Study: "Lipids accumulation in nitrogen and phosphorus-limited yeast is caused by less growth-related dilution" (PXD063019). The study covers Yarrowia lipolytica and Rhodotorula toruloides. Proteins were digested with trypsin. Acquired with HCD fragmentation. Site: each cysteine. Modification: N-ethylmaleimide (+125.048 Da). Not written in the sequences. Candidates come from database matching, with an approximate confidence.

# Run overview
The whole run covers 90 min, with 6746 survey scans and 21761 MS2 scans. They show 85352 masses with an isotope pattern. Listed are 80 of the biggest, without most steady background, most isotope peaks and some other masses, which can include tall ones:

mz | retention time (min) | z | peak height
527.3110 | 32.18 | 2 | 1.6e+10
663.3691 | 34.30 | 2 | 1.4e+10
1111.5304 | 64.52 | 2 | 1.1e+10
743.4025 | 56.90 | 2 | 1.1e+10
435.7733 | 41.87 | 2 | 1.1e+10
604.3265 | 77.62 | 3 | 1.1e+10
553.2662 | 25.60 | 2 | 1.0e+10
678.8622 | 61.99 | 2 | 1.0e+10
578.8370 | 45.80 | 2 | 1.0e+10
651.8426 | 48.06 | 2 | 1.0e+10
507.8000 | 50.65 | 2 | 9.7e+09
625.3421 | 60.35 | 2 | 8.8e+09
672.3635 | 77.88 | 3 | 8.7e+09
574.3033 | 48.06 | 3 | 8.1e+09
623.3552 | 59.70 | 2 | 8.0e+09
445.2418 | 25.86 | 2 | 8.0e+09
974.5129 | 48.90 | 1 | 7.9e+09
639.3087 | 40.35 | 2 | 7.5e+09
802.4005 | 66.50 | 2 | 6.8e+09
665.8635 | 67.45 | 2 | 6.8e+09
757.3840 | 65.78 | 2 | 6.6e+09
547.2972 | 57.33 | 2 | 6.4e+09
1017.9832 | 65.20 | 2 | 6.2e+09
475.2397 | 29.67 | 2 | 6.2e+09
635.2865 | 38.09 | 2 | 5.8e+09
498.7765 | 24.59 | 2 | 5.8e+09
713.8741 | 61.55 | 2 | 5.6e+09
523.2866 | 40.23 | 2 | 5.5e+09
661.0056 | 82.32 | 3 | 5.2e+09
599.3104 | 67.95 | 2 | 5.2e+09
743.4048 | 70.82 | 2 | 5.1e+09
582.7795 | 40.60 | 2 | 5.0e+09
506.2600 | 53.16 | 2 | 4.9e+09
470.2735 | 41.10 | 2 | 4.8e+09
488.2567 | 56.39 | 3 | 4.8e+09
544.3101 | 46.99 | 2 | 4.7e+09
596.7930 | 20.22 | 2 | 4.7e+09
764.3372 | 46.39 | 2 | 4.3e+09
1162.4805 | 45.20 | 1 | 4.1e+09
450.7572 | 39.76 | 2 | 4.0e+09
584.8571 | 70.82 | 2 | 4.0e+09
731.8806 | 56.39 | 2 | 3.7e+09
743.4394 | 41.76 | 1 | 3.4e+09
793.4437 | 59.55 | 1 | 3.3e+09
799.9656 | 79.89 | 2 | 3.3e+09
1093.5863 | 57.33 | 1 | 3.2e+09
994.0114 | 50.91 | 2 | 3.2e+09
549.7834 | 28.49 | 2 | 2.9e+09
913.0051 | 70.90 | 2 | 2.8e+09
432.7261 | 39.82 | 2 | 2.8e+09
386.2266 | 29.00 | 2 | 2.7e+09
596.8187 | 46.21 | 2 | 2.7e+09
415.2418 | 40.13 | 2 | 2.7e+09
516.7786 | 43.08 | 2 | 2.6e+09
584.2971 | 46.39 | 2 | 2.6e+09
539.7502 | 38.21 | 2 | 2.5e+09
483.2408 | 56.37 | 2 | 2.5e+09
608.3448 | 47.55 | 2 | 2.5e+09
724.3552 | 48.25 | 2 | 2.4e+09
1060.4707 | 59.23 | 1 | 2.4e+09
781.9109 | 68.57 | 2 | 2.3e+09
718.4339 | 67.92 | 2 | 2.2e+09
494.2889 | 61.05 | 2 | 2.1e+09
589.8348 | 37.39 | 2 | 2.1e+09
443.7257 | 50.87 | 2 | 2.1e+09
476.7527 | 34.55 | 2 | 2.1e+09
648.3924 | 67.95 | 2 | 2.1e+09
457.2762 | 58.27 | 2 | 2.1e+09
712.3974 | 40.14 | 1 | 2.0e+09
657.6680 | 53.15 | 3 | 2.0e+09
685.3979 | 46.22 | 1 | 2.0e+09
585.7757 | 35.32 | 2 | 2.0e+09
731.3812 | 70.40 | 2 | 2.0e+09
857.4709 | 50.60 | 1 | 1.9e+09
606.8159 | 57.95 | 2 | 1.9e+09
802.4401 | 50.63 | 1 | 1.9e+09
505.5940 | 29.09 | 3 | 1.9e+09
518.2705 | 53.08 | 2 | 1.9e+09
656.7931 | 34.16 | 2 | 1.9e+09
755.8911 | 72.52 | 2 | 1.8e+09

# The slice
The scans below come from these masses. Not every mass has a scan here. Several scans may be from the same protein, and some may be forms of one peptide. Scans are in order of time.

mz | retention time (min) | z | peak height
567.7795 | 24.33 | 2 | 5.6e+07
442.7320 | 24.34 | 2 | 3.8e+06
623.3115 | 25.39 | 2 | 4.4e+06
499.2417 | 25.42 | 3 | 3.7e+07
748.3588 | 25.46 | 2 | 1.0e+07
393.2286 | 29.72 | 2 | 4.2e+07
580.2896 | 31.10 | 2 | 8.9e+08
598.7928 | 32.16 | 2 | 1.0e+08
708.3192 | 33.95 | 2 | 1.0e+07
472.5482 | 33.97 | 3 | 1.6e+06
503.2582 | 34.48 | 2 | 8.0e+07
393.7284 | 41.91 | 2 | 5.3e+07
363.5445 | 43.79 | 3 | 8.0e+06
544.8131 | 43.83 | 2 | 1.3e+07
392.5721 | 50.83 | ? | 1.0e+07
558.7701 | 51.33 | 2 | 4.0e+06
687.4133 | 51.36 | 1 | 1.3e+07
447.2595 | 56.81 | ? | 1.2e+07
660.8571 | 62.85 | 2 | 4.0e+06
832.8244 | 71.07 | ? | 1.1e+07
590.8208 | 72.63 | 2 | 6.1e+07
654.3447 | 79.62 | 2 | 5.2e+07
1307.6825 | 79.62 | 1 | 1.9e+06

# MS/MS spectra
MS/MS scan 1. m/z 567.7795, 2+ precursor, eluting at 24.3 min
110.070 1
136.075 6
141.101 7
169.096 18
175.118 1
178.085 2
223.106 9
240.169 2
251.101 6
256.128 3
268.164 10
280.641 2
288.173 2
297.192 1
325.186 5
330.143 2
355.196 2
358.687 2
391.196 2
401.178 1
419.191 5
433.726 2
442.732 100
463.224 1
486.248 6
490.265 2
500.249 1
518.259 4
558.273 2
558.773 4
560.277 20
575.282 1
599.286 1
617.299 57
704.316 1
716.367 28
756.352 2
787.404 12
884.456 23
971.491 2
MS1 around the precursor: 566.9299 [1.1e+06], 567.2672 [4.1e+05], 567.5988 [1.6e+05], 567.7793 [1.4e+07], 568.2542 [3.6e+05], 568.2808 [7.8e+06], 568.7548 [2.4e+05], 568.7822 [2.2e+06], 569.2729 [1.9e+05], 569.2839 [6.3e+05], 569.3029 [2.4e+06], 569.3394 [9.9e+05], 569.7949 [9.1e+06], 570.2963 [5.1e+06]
Fragment assignments: 442.73 = y10^2; 617.30 = y7; 716.37 = y8; 884.46 = y10; 560.28 = y6; 169.10 = int. PA; 787.40 = y9; 268.16 = int. PAV; 223.11 = a2; 141.10 = int. PA-28; 136.08 = imm. Y; 251.10 = b2; 486.25 = y11^2; 419.19 = b4; 325.19 = int. PAVG; 518.26 = b5; 558.77 = precursor-18^2; 256.13 = int. SPA; 355.20 = int. SPAV; 391.20 = a4; 490.27 = a5; 433.73 = y10-18^2; 971.49 = y11; 358.69 = y8^2; 330.14 = b3-18; 280.64 = y6^2; 599.29 = y7-18; 401.18 = b4-18; 463.22 = y5; 500.25 = b5-18; 575.28 = b6; 175.12 = y1
ID: YSPAVGPGSGSR
Est. probability: 0.99
From: BY PROTMAP: gi|472585391|gb|EMS22945.1| cyclin-dependent protein kinase [Rhodosporidium toruloides NP11] gi|647399498|emb|CDR44325.1| RHTO0S09e02630g1_1 [Rhodosporidium toruloides] (FGENESH: predicted gene_11.236, A0A0K3CJM9)

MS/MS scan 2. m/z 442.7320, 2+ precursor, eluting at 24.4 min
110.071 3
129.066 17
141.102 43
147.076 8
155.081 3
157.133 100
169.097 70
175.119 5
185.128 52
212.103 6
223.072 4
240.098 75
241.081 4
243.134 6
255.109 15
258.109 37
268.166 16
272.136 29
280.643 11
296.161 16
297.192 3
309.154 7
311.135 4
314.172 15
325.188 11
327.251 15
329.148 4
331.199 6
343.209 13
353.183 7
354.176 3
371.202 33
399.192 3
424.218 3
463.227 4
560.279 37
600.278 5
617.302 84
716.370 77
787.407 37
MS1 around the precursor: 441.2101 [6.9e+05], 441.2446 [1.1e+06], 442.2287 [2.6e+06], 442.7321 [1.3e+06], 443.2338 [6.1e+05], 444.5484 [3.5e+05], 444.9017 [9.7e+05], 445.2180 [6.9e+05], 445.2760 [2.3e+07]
Relative to scan 1, this peptide measures about 250.09 Da lighter. The two peak together, so the shorter may have broken off the longer in the ion source. Recurring here: scan 1's y1, y5, y6, y6^2, y7, y8 and y9. Moved by the same mass: scan 1's b4 to 169.10 (b2 here), b5 to 268.17 (b3 here), b6 to 325.19 (b4 here).
Fragment assignments: 617.30 = y7; 716.37 = y8; 169.10 = b2; 141.10 = a2; 787.41 = y9; 560.28 = y6; 268.17 = b3; 325.19 = b4; 280.64 = y6^2; 309.15 = y7^2; 212.10 = int. GPG; 175.12 = y1; 600.28 = y7-17; 463.23 = y5; 155.08 = int. GP; 297.19 = a4
ID: PAVGPGSGSR
Est. probability: 0.99
From: BY PROTMAP: gi|472585391|gb|EMS22945.1| cyclin-dependent protein kinase [Rhodosporidium toruloides NP11] gi|647399498|emb|CDR44325.1| RHTO0S09e02630g1_1 [Rhodosporidium toruloides] (FGENESH: predicted gene_11.236, A0A0K3CJM9)

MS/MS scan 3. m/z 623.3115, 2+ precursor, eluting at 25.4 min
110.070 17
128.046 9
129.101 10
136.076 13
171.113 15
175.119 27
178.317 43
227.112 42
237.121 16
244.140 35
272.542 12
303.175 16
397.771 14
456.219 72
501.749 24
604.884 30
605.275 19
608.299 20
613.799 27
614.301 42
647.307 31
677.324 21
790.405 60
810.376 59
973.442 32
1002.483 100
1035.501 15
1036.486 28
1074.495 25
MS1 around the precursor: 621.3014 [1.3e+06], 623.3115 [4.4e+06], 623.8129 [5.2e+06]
Fragment assignments: 1002.48 = y10; 456.22 = b4; 790.41 = y8; 614.30 = precursor-18^2; 227.11 = b2-17; 244.14 = b2; 175.12 = y1; 501.75 = y10^2; 677.32 = y7; 171.11 = int. LG
ID: SRPDLGPSSSSR
Est. probability: 0.85
Could also be: none of these (0.15)
From: BY PROTMAP: gi|472585391|gb|EMS22945.1| cyclin-dependent protein kinase [Rhodosporidium toruloides NP11] gi|647399498|emb|CDR44325.1| RHTO0S09e02630g1_1 [Rhodosporidium toruloides] (FGENESH: predicted gene_11.236, A0A0K3CJM9)

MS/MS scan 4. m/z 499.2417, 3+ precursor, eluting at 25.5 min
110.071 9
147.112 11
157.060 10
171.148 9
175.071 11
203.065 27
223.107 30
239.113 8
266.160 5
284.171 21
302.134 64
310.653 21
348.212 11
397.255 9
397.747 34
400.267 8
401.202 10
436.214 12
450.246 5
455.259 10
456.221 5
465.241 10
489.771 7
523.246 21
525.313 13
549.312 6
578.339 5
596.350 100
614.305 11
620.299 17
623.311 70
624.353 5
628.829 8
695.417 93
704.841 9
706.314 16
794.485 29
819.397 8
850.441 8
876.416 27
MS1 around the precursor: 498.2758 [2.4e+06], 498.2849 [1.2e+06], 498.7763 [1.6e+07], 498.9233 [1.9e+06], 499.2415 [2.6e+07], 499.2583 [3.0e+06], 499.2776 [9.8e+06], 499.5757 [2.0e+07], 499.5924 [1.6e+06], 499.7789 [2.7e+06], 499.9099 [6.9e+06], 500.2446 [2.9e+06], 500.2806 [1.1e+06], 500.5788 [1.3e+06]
Fragment assignments: 623.31 = y12^2; 223.11 = a2; 876.42 = b8; 310.65 = y6^2; 523.25 = y5; 620.30 = y6; 706.31 = b6; 436.21 = y4; 614.31 = y12-18^2; 704.84 = y13^2; 819.40 = b7; 456.22 = int. SRPD
ID: SYSRPDLGPSSSSR
Est. probability: 0.99
From: BY PROTMAP: gi|472585391|gb|EMS22945.1| cyclin-dependent protein kinase [Rhodosporidium toruloides NP11] gi|647399498|emb|CDR44325.1| RHTO0S09e02630g1_1 [Rhodosporidium toruloides] (FGENESH: predicted gene_11.236, A0A0K3CJM9)
Probably co-isolated: SDVVAQIHK [z=2] - 147.11 = y1; 203.07 = b2; 284.17 = y2; 302.13 = b3; 397.26 = y3; 401.20 = b4; 525.31 = y4; 596.35 = y5; 695.42 = y6; 794.49 = y7; 850.44 = b8

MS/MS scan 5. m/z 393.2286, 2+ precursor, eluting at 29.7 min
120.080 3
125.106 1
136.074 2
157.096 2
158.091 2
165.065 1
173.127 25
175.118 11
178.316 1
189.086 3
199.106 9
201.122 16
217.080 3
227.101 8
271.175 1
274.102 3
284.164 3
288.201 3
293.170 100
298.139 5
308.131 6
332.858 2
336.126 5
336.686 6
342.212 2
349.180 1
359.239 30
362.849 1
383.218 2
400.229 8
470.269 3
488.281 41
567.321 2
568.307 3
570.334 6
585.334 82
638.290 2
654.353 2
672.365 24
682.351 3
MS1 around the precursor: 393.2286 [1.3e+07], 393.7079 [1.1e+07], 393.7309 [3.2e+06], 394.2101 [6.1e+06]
Fragment assignments: 293.17 = y5^2; 585.33 = y5; 488.28 = y4; 359.24 = y3; 173.13 = a2; 672.37 = y6; 201.12 = b2; 175.12 = y1; 199.11 = int. PE-28; 227.10 = int. PE; 336.69 = y6^2; 298.14 = int. PEA; 470.27 = y4-18; 284.16 = y5-18^2; 568.31 = y5-17; 288.20 = y2; 567.32 = y5-18; 158.09 = y1-17; 342.21 = y3-17; 654.35 = y6-18; 271.18 = y2-17
ID: ISPEAIR
Est. probability: 0.95
From: Required for respiratory growth protein 9, mitochondrial (FGENESH: predicted gene_18.74, A0A0K3CS48)

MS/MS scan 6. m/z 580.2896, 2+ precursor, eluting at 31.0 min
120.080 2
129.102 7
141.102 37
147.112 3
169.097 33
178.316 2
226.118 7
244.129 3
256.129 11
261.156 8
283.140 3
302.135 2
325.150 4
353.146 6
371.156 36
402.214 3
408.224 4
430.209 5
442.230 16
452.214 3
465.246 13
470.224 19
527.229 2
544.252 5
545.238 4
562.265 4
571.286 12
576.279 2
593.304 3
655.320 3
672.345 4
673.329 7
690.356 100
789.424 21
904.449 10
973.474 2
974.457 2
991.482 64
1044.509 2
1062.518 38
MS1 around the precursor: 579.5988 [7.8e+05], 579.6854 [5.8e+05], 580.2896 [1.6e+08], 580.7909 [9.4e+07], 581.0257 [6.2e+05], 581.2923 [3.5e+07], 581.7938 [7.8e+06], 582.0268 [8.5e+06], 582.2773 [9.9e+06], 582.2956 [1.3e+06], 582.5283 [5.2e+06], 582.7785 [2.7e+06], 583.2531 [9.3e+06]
Fragment assignments: 690.36 = y6; 991.48 = y9; 1062.52 = y10; 141.10 = a2; 371.16 = b4; 169.10 = b2; 789.42 = y7; 470.22 = b5; 442.23 = a5; 465.25 = y4; 571.29 = precursor-18^2; 256.13 = b3; 904.45 = y8; 261.16 = y2; 226.12 = int. PQ; 673.33 = y6-17; 129.10 = y1-18; 353.15 = b4-18; 430.21 = int. PQGF; 544.25 = int. PQGFN; 408.22 = y3; 452.21 = b5-18; 147.11 = y1; 244.13 = y2-17; 283.14 = int. PQG; 593.30 = y5; 974.46 = y9-17; 302.14 = int. SDV; 576.28 = y5-17; 973.47 = y9-18; 120.08 = imm. F; 1044.51 = y10-18
ID: PASDVPQGFNK
Est. probability: 0.99
From: Diphosphomevalonate decarboxylase (FGENESH: predicted gene_2.5, A0A0K3C915)

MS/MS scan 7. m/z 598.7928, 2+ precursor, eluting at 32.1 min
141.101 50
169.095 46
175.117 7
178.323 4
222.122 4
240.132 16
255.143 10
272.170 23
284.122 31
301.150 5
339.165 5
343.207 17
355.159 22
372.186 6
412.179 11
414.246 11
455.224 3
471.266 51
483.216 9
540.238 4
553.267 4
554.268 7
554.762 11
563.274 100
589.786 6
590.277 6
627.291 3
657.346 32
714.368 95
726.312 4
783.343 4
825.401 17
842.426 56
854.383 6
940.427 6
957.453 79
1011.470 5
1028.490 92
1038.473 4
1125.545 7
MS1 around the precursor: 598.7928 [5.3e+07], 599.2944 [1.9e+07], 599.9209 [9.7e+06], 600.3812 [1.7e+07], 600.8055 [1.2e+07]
Fragment assignments: 563.27 = y11^2; 714.37 = y7; 1028.49 = y10; 957.45 = y9; 842.43 = y8; 471.27 = y5; 141.10 = a2; 169.10 = b2; 657.35 = y6; 284.12 = int. PAD; 272.17 = y2; 355.16 = b4; 825.40 = y8-17; 343.21 = y3; 240.13 = b3; 554.76 = y11-17^2; 412.18 = int. PADQ; 414.25 = y4; 255.14 = y2-17; 483.22 = b5; 1125.55 = y11; 554.27 = y11-18^2; 175.12 = y1; 589.79 = precursor-18^2; 854.38 = b9; 590.28 = precursor-17^2; 940.43 = y9-17; 1011.47 = y10-17; 540.24 = b6; 726.31 = b7; 222.12 = b3-18; 783.34 = b8; 455.22 = a5
ID: APADQGWGAAPR
Est. probability: 0.99
From: BY PROTMAP: gi|472584504|gb|EMS22098.1| histone deacetylase complex subunit SAP18 [Rhodosporidium toruloides NP11] gi|647395155|emb|CDR36371.1| RHTO0S02e01222g1_1 [Rhodosporidium toruloides] (FGENESH: predicted gene_17.112, A0A0K3CQX6)

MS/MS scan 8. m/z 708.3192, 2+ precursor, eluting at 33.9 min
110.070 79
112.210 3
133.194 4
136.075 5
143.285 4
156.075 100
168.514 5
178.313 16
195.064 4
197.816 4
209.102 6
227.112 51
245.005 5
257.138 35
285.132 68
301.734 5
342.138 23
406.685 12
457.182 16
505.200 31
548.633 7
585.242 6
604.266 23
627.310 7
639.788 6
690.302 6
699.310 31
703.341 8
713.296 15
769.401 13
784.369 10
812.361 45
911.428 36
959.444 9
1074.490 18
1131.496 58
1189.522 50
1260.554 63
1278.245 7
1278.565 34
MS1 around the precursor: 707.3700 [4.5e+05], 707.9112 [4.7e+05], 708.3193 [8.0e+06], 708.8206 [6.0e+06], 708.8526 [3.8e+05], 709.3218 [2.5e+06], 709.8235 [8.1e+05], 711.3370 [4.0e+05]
Fragment assignments: 156.08 = y1; 110.07 = imm. H; 285.13 = b2; 1260.55 = b11; 1131.50 = y10; 227.11 = y2; 1189.52 = b10; 812.36 = b7; 911.43 = b8; 257.14 = a2; 1278.57 = y11; 505.20 = y4; 699.31 = precursor-18^2; 604.27 = y5; 342.14 = y3; 1074.49 = b9; 457.18 = b4; 713.30 = b6; 406.69 = b7^2; 784.37 = a7; 959.44 = y8; 703.34 = y6; 585.24 = b5; 639.79 = y11^2; 209.10 = y2-18; 136.08 = imm. Y
ID: HFGDQQVVYDAH
Est. probability: 0.99
From: chitin synthase (FGENESH: predicted gene_1.126, A0A0K3C723)

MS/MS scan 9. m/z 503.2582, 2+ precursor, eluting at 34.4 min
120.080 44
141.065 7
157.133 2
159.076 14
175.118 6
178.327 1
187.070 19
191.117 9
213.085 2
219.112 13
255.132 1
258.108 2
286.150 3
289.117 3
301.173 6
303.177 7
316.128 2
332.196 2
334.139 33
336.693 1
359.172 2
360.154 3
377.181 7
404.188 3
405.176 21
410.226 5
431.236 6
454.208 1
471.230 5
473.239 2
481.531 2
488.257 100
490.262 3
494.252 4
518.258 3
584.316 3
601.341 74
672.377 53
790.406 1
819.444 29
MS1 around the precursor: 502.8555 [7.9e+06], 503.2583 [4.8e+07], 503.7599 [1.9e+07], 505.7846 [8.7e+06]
Fragment assignments: 488.26 = y4; 601.34 = y5; 672.38 = y6; 120.08 = imm. F; 334.14 = b3; 819.44 = y7; 405.18 = b4; 187.07 = b2; 159.08 = a2; 219.11 = int. FA; 191.12 = int. FA-28; 377.18 = a4; 303.18 = y2; 431.24 = y3; 175.12 = y1; 301.17 = y5^2; 471.23 = y4-17; 410.23 = y7^2; 494.25 = precursor-18^2; 490.26 = a5; 584.32 = y5-17; 286.15 = y2-17; 518.26 = b5; 316.13 = b3-18; 332.20 = int. FAI; 336.69 = y6^2
ID: GEFAIGQQR
Est. probability: 0.99
From: chitin synthase (FGENESH: predicted gene_1.126, A0A0K3C723)

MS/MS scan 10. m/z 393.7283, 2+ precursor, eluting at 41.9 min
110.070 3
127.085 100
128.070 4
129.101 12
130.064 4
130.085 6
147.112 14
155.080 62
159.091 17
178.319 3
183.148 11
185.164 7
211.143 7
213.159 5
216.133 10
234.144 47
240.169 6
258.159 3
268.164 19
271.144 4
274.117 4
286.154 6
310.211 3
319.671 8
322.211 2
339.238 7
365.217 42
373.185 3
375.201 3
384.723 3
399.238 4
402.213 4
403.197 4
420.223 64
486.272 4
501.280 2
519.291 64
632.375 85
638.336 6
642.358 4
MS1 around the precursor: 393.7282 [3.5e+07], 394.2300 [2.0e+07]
Fragment assignments: 127.09 = a2; 632.38 = y5; 420.22 = y3; 519.29 = y4; 155.08 = b2; 234.14 = y2; 365.22 = y6^2; 268.16 = b3; 159.09 = imm. W; 147.11 = y1; 129.10 = y1-18; 183.15 = int. PL-28; 216.13 = y2-18; 185.16 = int. LV-28; 211.14 = int. PL; 286.15 = int. VW; 130.09 = y1-17; 240.17 = a3; 213.16 = int. LV; 274.12 = int. WS; 399.24 = int. LVW; 403.20 = y3-17; 402.21 = y3-18; 486.27 = int. LVWS; 384.72 = precursor-18^2; 258.16 = int. VW-28; 310.21 = int. PLV; 373.19 = int. VWS; 501.28 = y4-18
ID: GPLVWSK
Est. probability: 0.99
From: chitin synthase (FGENESH: predicted gene_1.126, A0A0K3C723)

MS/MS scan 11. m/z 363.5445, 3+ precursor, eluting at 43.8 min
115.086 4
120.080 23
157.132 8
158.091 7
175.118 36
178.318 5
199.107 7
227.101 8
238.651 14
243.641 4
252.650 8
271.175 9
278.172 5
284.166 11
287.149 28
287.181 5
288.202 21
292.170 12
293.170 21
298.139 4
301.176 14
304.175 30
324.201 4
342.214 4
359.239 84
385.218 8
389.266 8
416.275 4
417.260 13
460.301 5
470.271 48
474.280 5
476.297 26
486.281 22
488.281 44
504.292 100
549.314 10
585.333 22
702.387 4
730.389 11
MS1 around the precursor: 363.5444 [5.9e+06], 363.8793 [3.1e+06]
Against scan 5, this peptide measures about 303.17 Da heavier. Recurring here: that scan's y1, y2, y3, y4, y5 and y5^2. Shifted by that mass: that scan's b2 to 504.29 (b4 here).
Fragment assignments: 504.29 = b4; 359.24 = y3; 470.27 = y4-18; 488.28 = y4; 175.12 = y1; 304.18 = b2; 287.15 = b2-17; 476.30 = a4; 120.08 = imm. F; 486.28 = b4-18; 585.33 = y5; 288.20 = y2; 293.17 = y5^2; 301.18 = b5^2; 417.26 = b3; 292.17 = b5-18^2; 284.17 = y5-18^2; 730.39 = b6; 271.18 = y2-17; 389.27 = a3; 252.65 = b4^2; 227.10 = int. PE; 158.09 = y1-17; 199.11 = int. PE-28; 342.21 = y3-17; 702.39 = a6; 243.64 = b4-18^2; 298.14 = int. PEA
ID: FRISPEAIR
Est. probability: 0.99
From: Required for respiratory growth protein 9, mitochondrial (FGENESH: predicted gene_18.74, A0A0K3CS48)

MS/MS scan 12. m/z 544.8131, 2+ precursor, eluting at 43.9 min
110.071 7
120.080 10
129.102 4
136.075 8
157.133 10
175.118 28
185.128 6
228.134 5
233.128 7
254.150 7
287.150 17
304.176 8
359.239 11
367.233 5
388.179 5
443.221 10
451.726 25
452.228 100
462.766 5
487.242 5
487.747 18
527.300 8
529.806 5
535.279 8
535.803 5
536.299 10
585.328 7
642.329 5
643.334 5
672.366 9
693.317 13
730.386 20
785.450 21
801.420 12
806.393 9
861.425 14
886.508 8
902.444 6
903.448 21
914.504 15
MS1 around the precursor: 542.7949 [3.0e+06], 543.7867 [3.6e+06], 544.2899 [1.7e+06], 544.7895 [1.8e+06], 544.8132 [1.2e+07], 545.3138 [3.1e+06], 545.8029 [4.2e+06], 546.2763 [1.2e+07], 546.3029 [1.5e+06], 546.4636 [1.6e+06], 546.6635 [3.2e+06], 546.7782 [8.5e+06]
Same neutral mass as scan 11, in a different charge state and at about the same time. Recurring here: scan 11's b2, b6, y1, y3 and y5.
Fragment assignments: 175.12 = y1; 785.45 = y7; 730.39 = b6; 287.15 = b2-17; 914.50 = b8; 801.42 = b7; 359.24 = y3; 536.30 = precursor-17^2; 120.08 = imm. F; 672.37 = y6; 886.51 = a8; 304.18 = b2; 585.33 = y5; 462.77 = y8-17^2; 535.80 = precursor-18^2
ID: FRISPEAIR
Est. probability: 0.99
From: Required for respiratory growth protein 9, mitochondrial (FGENESH: predicted gene_18.74, A0A0K3CS48)

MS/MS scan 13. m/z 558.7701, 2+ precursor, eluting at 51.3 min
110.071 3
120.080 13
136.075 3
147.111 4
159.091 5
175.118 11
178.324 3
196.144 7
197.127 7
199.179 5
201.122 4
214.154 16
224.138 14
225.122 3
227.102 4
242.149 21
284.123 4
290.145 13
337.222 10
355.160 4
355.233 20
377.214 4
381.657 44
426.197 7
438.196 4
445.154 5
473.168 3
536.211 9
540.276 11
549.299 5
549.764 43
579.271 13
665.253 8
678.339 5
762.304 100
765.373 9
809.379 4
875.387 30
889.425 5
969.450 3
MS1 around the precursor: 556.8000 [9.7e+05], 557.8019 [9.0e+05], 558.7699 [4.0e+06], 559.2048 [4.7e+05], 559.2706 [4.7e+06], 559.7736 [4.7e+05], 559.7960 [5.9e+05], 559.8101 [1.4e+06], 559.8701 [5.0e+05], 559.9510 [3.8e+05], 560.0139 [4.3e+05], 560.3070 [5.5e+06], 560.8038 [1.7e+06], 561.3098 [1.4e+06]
Fragment assignments: 762.30 = y6; 381.66 = y6^2; 549.76 = precursor-18^2; 875.39 = y7; 242.15 = b2; 355.23 = b3; 214.15 = a2; 224.14 = b2-18; 290.15 = y2; 175.12 = y1; 337.22 = b3-18; 536.21 = y4; 665.25 = y5; 438.20 = y7^2; 809.38 = b7-18; 227.10 = int. PE; 473.17 = int. PEMD; 225.12 = b2-17
ID: QLLPEMDDR
Est. probability: 0.99
From: a variant or close relative of BY PROTMAP: gi|472585391|gb|EMS22945.1| cyclin-dependent protein kinase [Rhodosporidium toruloides NP11] gi|647399498|emb|CDR44325.1| RHTO0S09e02630g1_1 [Rhodosporidium toruloides] (FGENESH: predicted gene_11.236, A0A0K3CJM9)

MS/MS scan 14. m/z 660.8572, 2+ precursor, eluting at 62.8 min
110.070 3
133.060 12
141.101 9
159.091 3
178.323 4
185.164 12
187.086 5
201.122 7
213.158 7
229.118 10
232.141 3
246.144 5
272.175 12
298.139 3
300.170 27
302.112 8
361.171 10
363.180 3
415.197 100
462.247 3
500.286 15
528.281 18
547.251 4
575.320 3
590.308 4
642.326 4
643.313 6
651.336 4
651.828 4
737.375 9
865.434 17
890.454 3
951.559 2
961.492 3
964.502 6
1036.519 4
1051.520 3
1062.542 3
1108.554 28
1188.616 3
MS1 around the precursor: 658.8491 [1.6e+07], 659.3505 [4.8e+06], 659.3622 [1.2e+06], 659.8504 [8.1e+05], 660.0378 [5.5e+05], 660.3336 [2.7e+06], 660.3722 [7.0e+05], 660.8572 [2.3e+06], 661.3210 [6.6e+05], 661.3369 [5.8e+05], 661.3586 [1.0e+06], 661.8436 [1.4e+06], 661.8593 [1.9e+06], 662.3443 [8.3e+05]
Fragment assignments: 1108.55 = y10; 865.43 = y7; 185.16 = a2; 737.38 = y6; 213.16 = b2; 964.50 = y8; 590.31 = y5; 462.25 = y4; 363.18 = y3; 232.14 = y2
ID: VLGSVQFQVMGR
Est. probability: 0.99
From: RHTO0S11e04984g1_1 (RHTO0S_11e04984g, A0A061BFP3)

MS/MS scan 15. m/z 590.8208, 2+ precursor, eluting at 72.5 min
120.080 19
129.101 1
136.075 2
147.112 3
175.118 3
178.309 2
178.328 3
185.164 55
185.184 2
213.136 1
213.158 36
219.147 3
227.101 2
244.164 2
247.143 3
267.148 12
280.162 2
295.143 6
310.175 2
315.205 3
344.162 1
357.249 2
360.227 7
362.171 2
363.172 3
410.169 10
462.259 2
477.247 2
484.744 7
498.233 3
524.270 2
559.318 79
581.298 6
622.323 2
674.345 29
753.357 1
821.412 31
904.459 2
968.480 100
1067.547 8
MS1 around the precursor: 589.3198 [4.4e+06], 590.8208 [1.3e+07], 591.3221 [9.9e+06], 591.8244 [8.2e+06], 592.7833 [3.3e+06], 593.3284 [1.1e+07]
Fragment assignments: 968.48 = y8; 559.32 = y5; 185.16 = a2; 213.16 = b2; 821.41 = y7; 674.35 = y6; 120.08 = imm. F; 267.15 = int. FF-28; 410.17 = int. FFD; 1067.55 = y9; 360.23 = b3; 484.74 = y8^2; 295.14 = int. FF; 219.15 = int. VF-28; 247.14 = int. VF; 175.12 = y1; 622.32 = b5; 280.16 = y5^2
ID: IVFFDPSLSR
Est. probability: 0.99
From: BY PROTMAP: gi|472584504|gb|EMS22098.1| histone deacetylase complex subunit SAP18 [Rhodosporidium toruloides NP11] gi|647395155|emb|CDR36371.1| RHTO0S02e01222g1_1 [Rhodosporidium toruloides] (FGENESH: predicted gene_17.112, A0A0K3CQX6)

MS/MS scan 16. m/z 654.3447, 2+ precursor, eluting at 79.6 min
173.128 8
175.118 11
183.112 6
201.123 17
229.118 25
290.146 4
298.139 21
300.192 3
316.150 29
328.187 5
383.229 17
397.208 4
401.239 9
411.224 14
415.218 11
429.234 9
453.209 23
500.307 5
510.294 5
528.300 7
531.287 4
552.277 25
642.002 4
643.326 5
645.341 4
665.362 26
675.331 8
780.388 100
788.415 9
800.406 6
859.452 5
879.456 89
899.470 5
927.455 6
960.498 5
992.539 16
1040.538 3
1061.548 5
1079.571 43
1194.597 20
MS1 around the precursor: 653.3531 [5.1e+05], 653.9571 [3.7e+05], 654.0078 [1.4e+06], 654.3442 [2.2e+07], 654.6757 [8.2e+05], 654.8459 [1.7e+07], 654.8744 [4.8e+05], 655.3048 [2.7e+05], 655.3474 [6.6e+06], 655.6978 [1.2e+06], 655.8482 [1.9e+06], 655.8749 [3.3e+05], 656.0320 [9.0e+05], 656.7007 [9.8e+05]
Fragment assignments: 780.39 = y6; 879.46 = y7; 1079.57 = y9; 316.15 = b3; 665.36 = y5; 229.12 = b2; 552.28 = y4; 453.21 = y3; 298.14 = b3-18; 1194.60 = y10; 201.12 = a2; 992.54 = y8; 411.22 = b4-18; 175.12 = y1; 415.22 = int. DSLV; 429.23 = b4; 401.24 = a4; 528.30 = b5; 500.31 = a5; 643.33 = b6; 510.29 = b5-18; 328.19 = int. LVD; 645.34 = precursor-18^2; 290.15 = y2; 531.29 = y9-18^2; 300.19 = int. SLV
ID: LDSLVDLVYDR
Est. probability: 0.99
From: RHTO0S11e04984g1_1 (RHTO0S_11e04984g, A0A061BFP3)

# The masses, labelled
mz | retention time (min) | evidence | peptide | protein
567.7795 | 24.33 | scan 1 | YSPAVGPGSGSR | BY PROTMAP: gi|472585391|gb|EMS22945.1| cyclin-dependent protein kinase [Rhodosporidium toruloides NP11] gi|647399498|emb|CDR44325.1| RHTO0S09e02630g1_1 [Rhodosporidium toruloides] (A0A0K3CJM9)
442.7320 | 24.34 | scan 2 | PAVGPGSGSR | BY PROTMAP: gi|472585391|gb|EMS22945.1| cyclin-dependent protein kinase [Rhodosporidium toruloides NP11] gi|647399498|emb|CDR44325.1| RHTO0S09e02630g1_1 [Rhodosporidium toruloides] (A0A0K3CJM9)
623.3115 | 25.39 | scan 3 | SRPDLGPSSSSR | BY PROTMAP: gi|472585391|gb|EMS22945.1| cyclin-dependent protein kinase [Rhodosporidium toruloides NP11] gi|647399498|emb|CDR44325.1| RHTO0S09e02630g1_1 [Rhodosporidium toruloides] (A0A0K3CJM9)
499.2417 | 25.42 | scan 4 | SYSRPDLGPSSSSR | BY PROTMAP: gi|472585391|gb|EMS22945.1| cyclin-dependent protein kinase [Rhodosporidium toruloides NP11] gi|647399498|emb|CDR44325.1| RHTO0S09e02630g1_1 [Rhodosporidium toruloides] (A0A0K3CJM9)
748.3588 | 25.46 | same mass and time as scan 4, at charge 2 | SYSRPDLGPSSSSR | BY PROTMAP: gi|472585391|gb|EMS22945.1| cyclin-dependent protein kinase [Rhodosporidium toruloides NP11] gi|647399498|emb|CDR44325.1| RHTO0S09e02630g1_1 [Rhodosporidium toruloides] (A0A0K3CJM9)
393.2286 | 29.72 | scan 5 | ISPEAIR | Required for respiratory growth protein 9, mitochondrial (A0A0K3CS48)
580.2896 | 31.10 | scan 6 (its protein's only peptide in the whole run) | PASDVPQGFNK | Diphosphomevalonate decarboxylase (A0A0K3C915) (rests on one peptide)
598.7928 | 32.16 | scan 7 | APADQGWGAAPR | BY PROTMAP: gi|472584504|gb|EMS22098.1| histone deacetylase complex subunit SAP18 [Rhodosporidium toruloides NP11] gi|647395155|emb|CDR36371.1| RHTO0S02e01222g1_1 [Rhodosporidium toruloides] (A0A0K3CQX6)
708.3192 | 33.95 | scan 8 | HFGDQQVVYDAH | chitin synthase (A0A0K3C723)
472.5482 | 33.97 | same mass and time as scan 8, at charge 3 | HFGDQQVVYDAH | chitin synthase (A0A0K3C723)
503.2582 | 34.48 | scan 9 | GEFAIGQQR | chitin synthase (A0A0K3C723)
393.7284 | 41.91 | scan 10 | GPLVWSK | chitin synthase (A0A0K3C723)
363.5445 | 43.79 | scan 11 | FRISPEAIR | Required for respiratory growth protein 9, mitochondrial (A0A0K3CS48)
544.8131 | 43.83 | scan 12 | FRISPEAIR | Required for respiratory growth protein 9, mitochondrial (A0A0K3CS48)
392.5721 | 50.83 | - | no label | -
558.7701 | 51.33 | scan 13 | QLLPEMDDR | a variant or close relative of BY PROTMAP: gi|472585391|gb|EMS22945.1| cyclin-dependent protein kinase [Rhodosporidium toruloides NP11] gi|647399498|emb|CDR44325.1| RHTO0S09e02630g1_1 [Rhodosporidium toruloides] (A0A0K3CJM9)
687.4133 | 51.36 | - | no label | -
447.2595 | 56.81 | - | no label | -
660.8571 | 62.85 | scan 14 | VLGSVQFQVMGR | RHTO0S11e04984g1_1 (A0A061BFP3)
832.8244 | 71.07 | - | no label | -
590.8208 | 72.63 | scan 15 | IVFFDPSLSR | BY PROTMAP: gi|472584504|gb|EMS22098.1| histone deacetylase complex subunit SAP18 [Rhodosporidium toruloides NP11] gi|647395155|emb|CDR36371.1| RHTO0S02e01222g1_1 [Rhodosporidium toruloides] (A0A0K3CQX6)
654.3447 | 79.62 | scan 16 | LDSLVDLVYDR | RHTO0S11e04984g1_1 (A0A061BFP3)
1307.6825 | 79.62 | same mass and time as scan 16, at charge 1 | LDSLVDLVYDR | RHTO0S11e04984g1_1 (A0A061BFP3)

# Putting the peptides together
- Scans 1, 2, 3, 4 and 13: 5 peptides of BY PROTMAP: gi|472585391|gb|EMS22945.1| cyclin-dependent protein kinase [Rhodosporidium toruloides NP11] gi|647399498|emb|CDR44325.1| RHTO0S09e02630g1_1 [Rhodosporidium toruloides] (FGENESH: predicted gene_11.236, A0A0K3CJM9) or of its close relatives.
- Scans 5, 11 and 12: 2 peptides of Required for respiratory growth protein 9, mitochondrial (FGENESH: predicted gene_18.74, A0A0K3CS48). These scans cover residues 312-320 of its 514 residues.
- Scans 7 and 15: 2 peptides of BY PROTMAP: gi|472584504|gb|EMS22098.1| histone deacetylase complex subunit SAP18 [Rhodosporidium toruloides NP11] gi|647395155|emb|CDR36371.1| RHTO0S02e01222g1_1 [Rhodosporidium toruloides] (FGENESH: predicted gene_17.112, A0A0K3CQX6). These scans cover residues 113-122 and 257-268 of its 343 residues.
- Scans 8, 9 and 10: 3 peptides of chitin synthase (FGENESH: predicted gene_1.126, A0A0K3C723). These scans cover residues 569-580, 779-787 and 1231-1237 of its 2063 residues.
- Scans 14 and 16: 2 peptides of RHTO0S11e04984g1_1 (RHTO0S_11e04984g, A0A061BFP3). These scans cover residues 92-114 of its 1085 residues.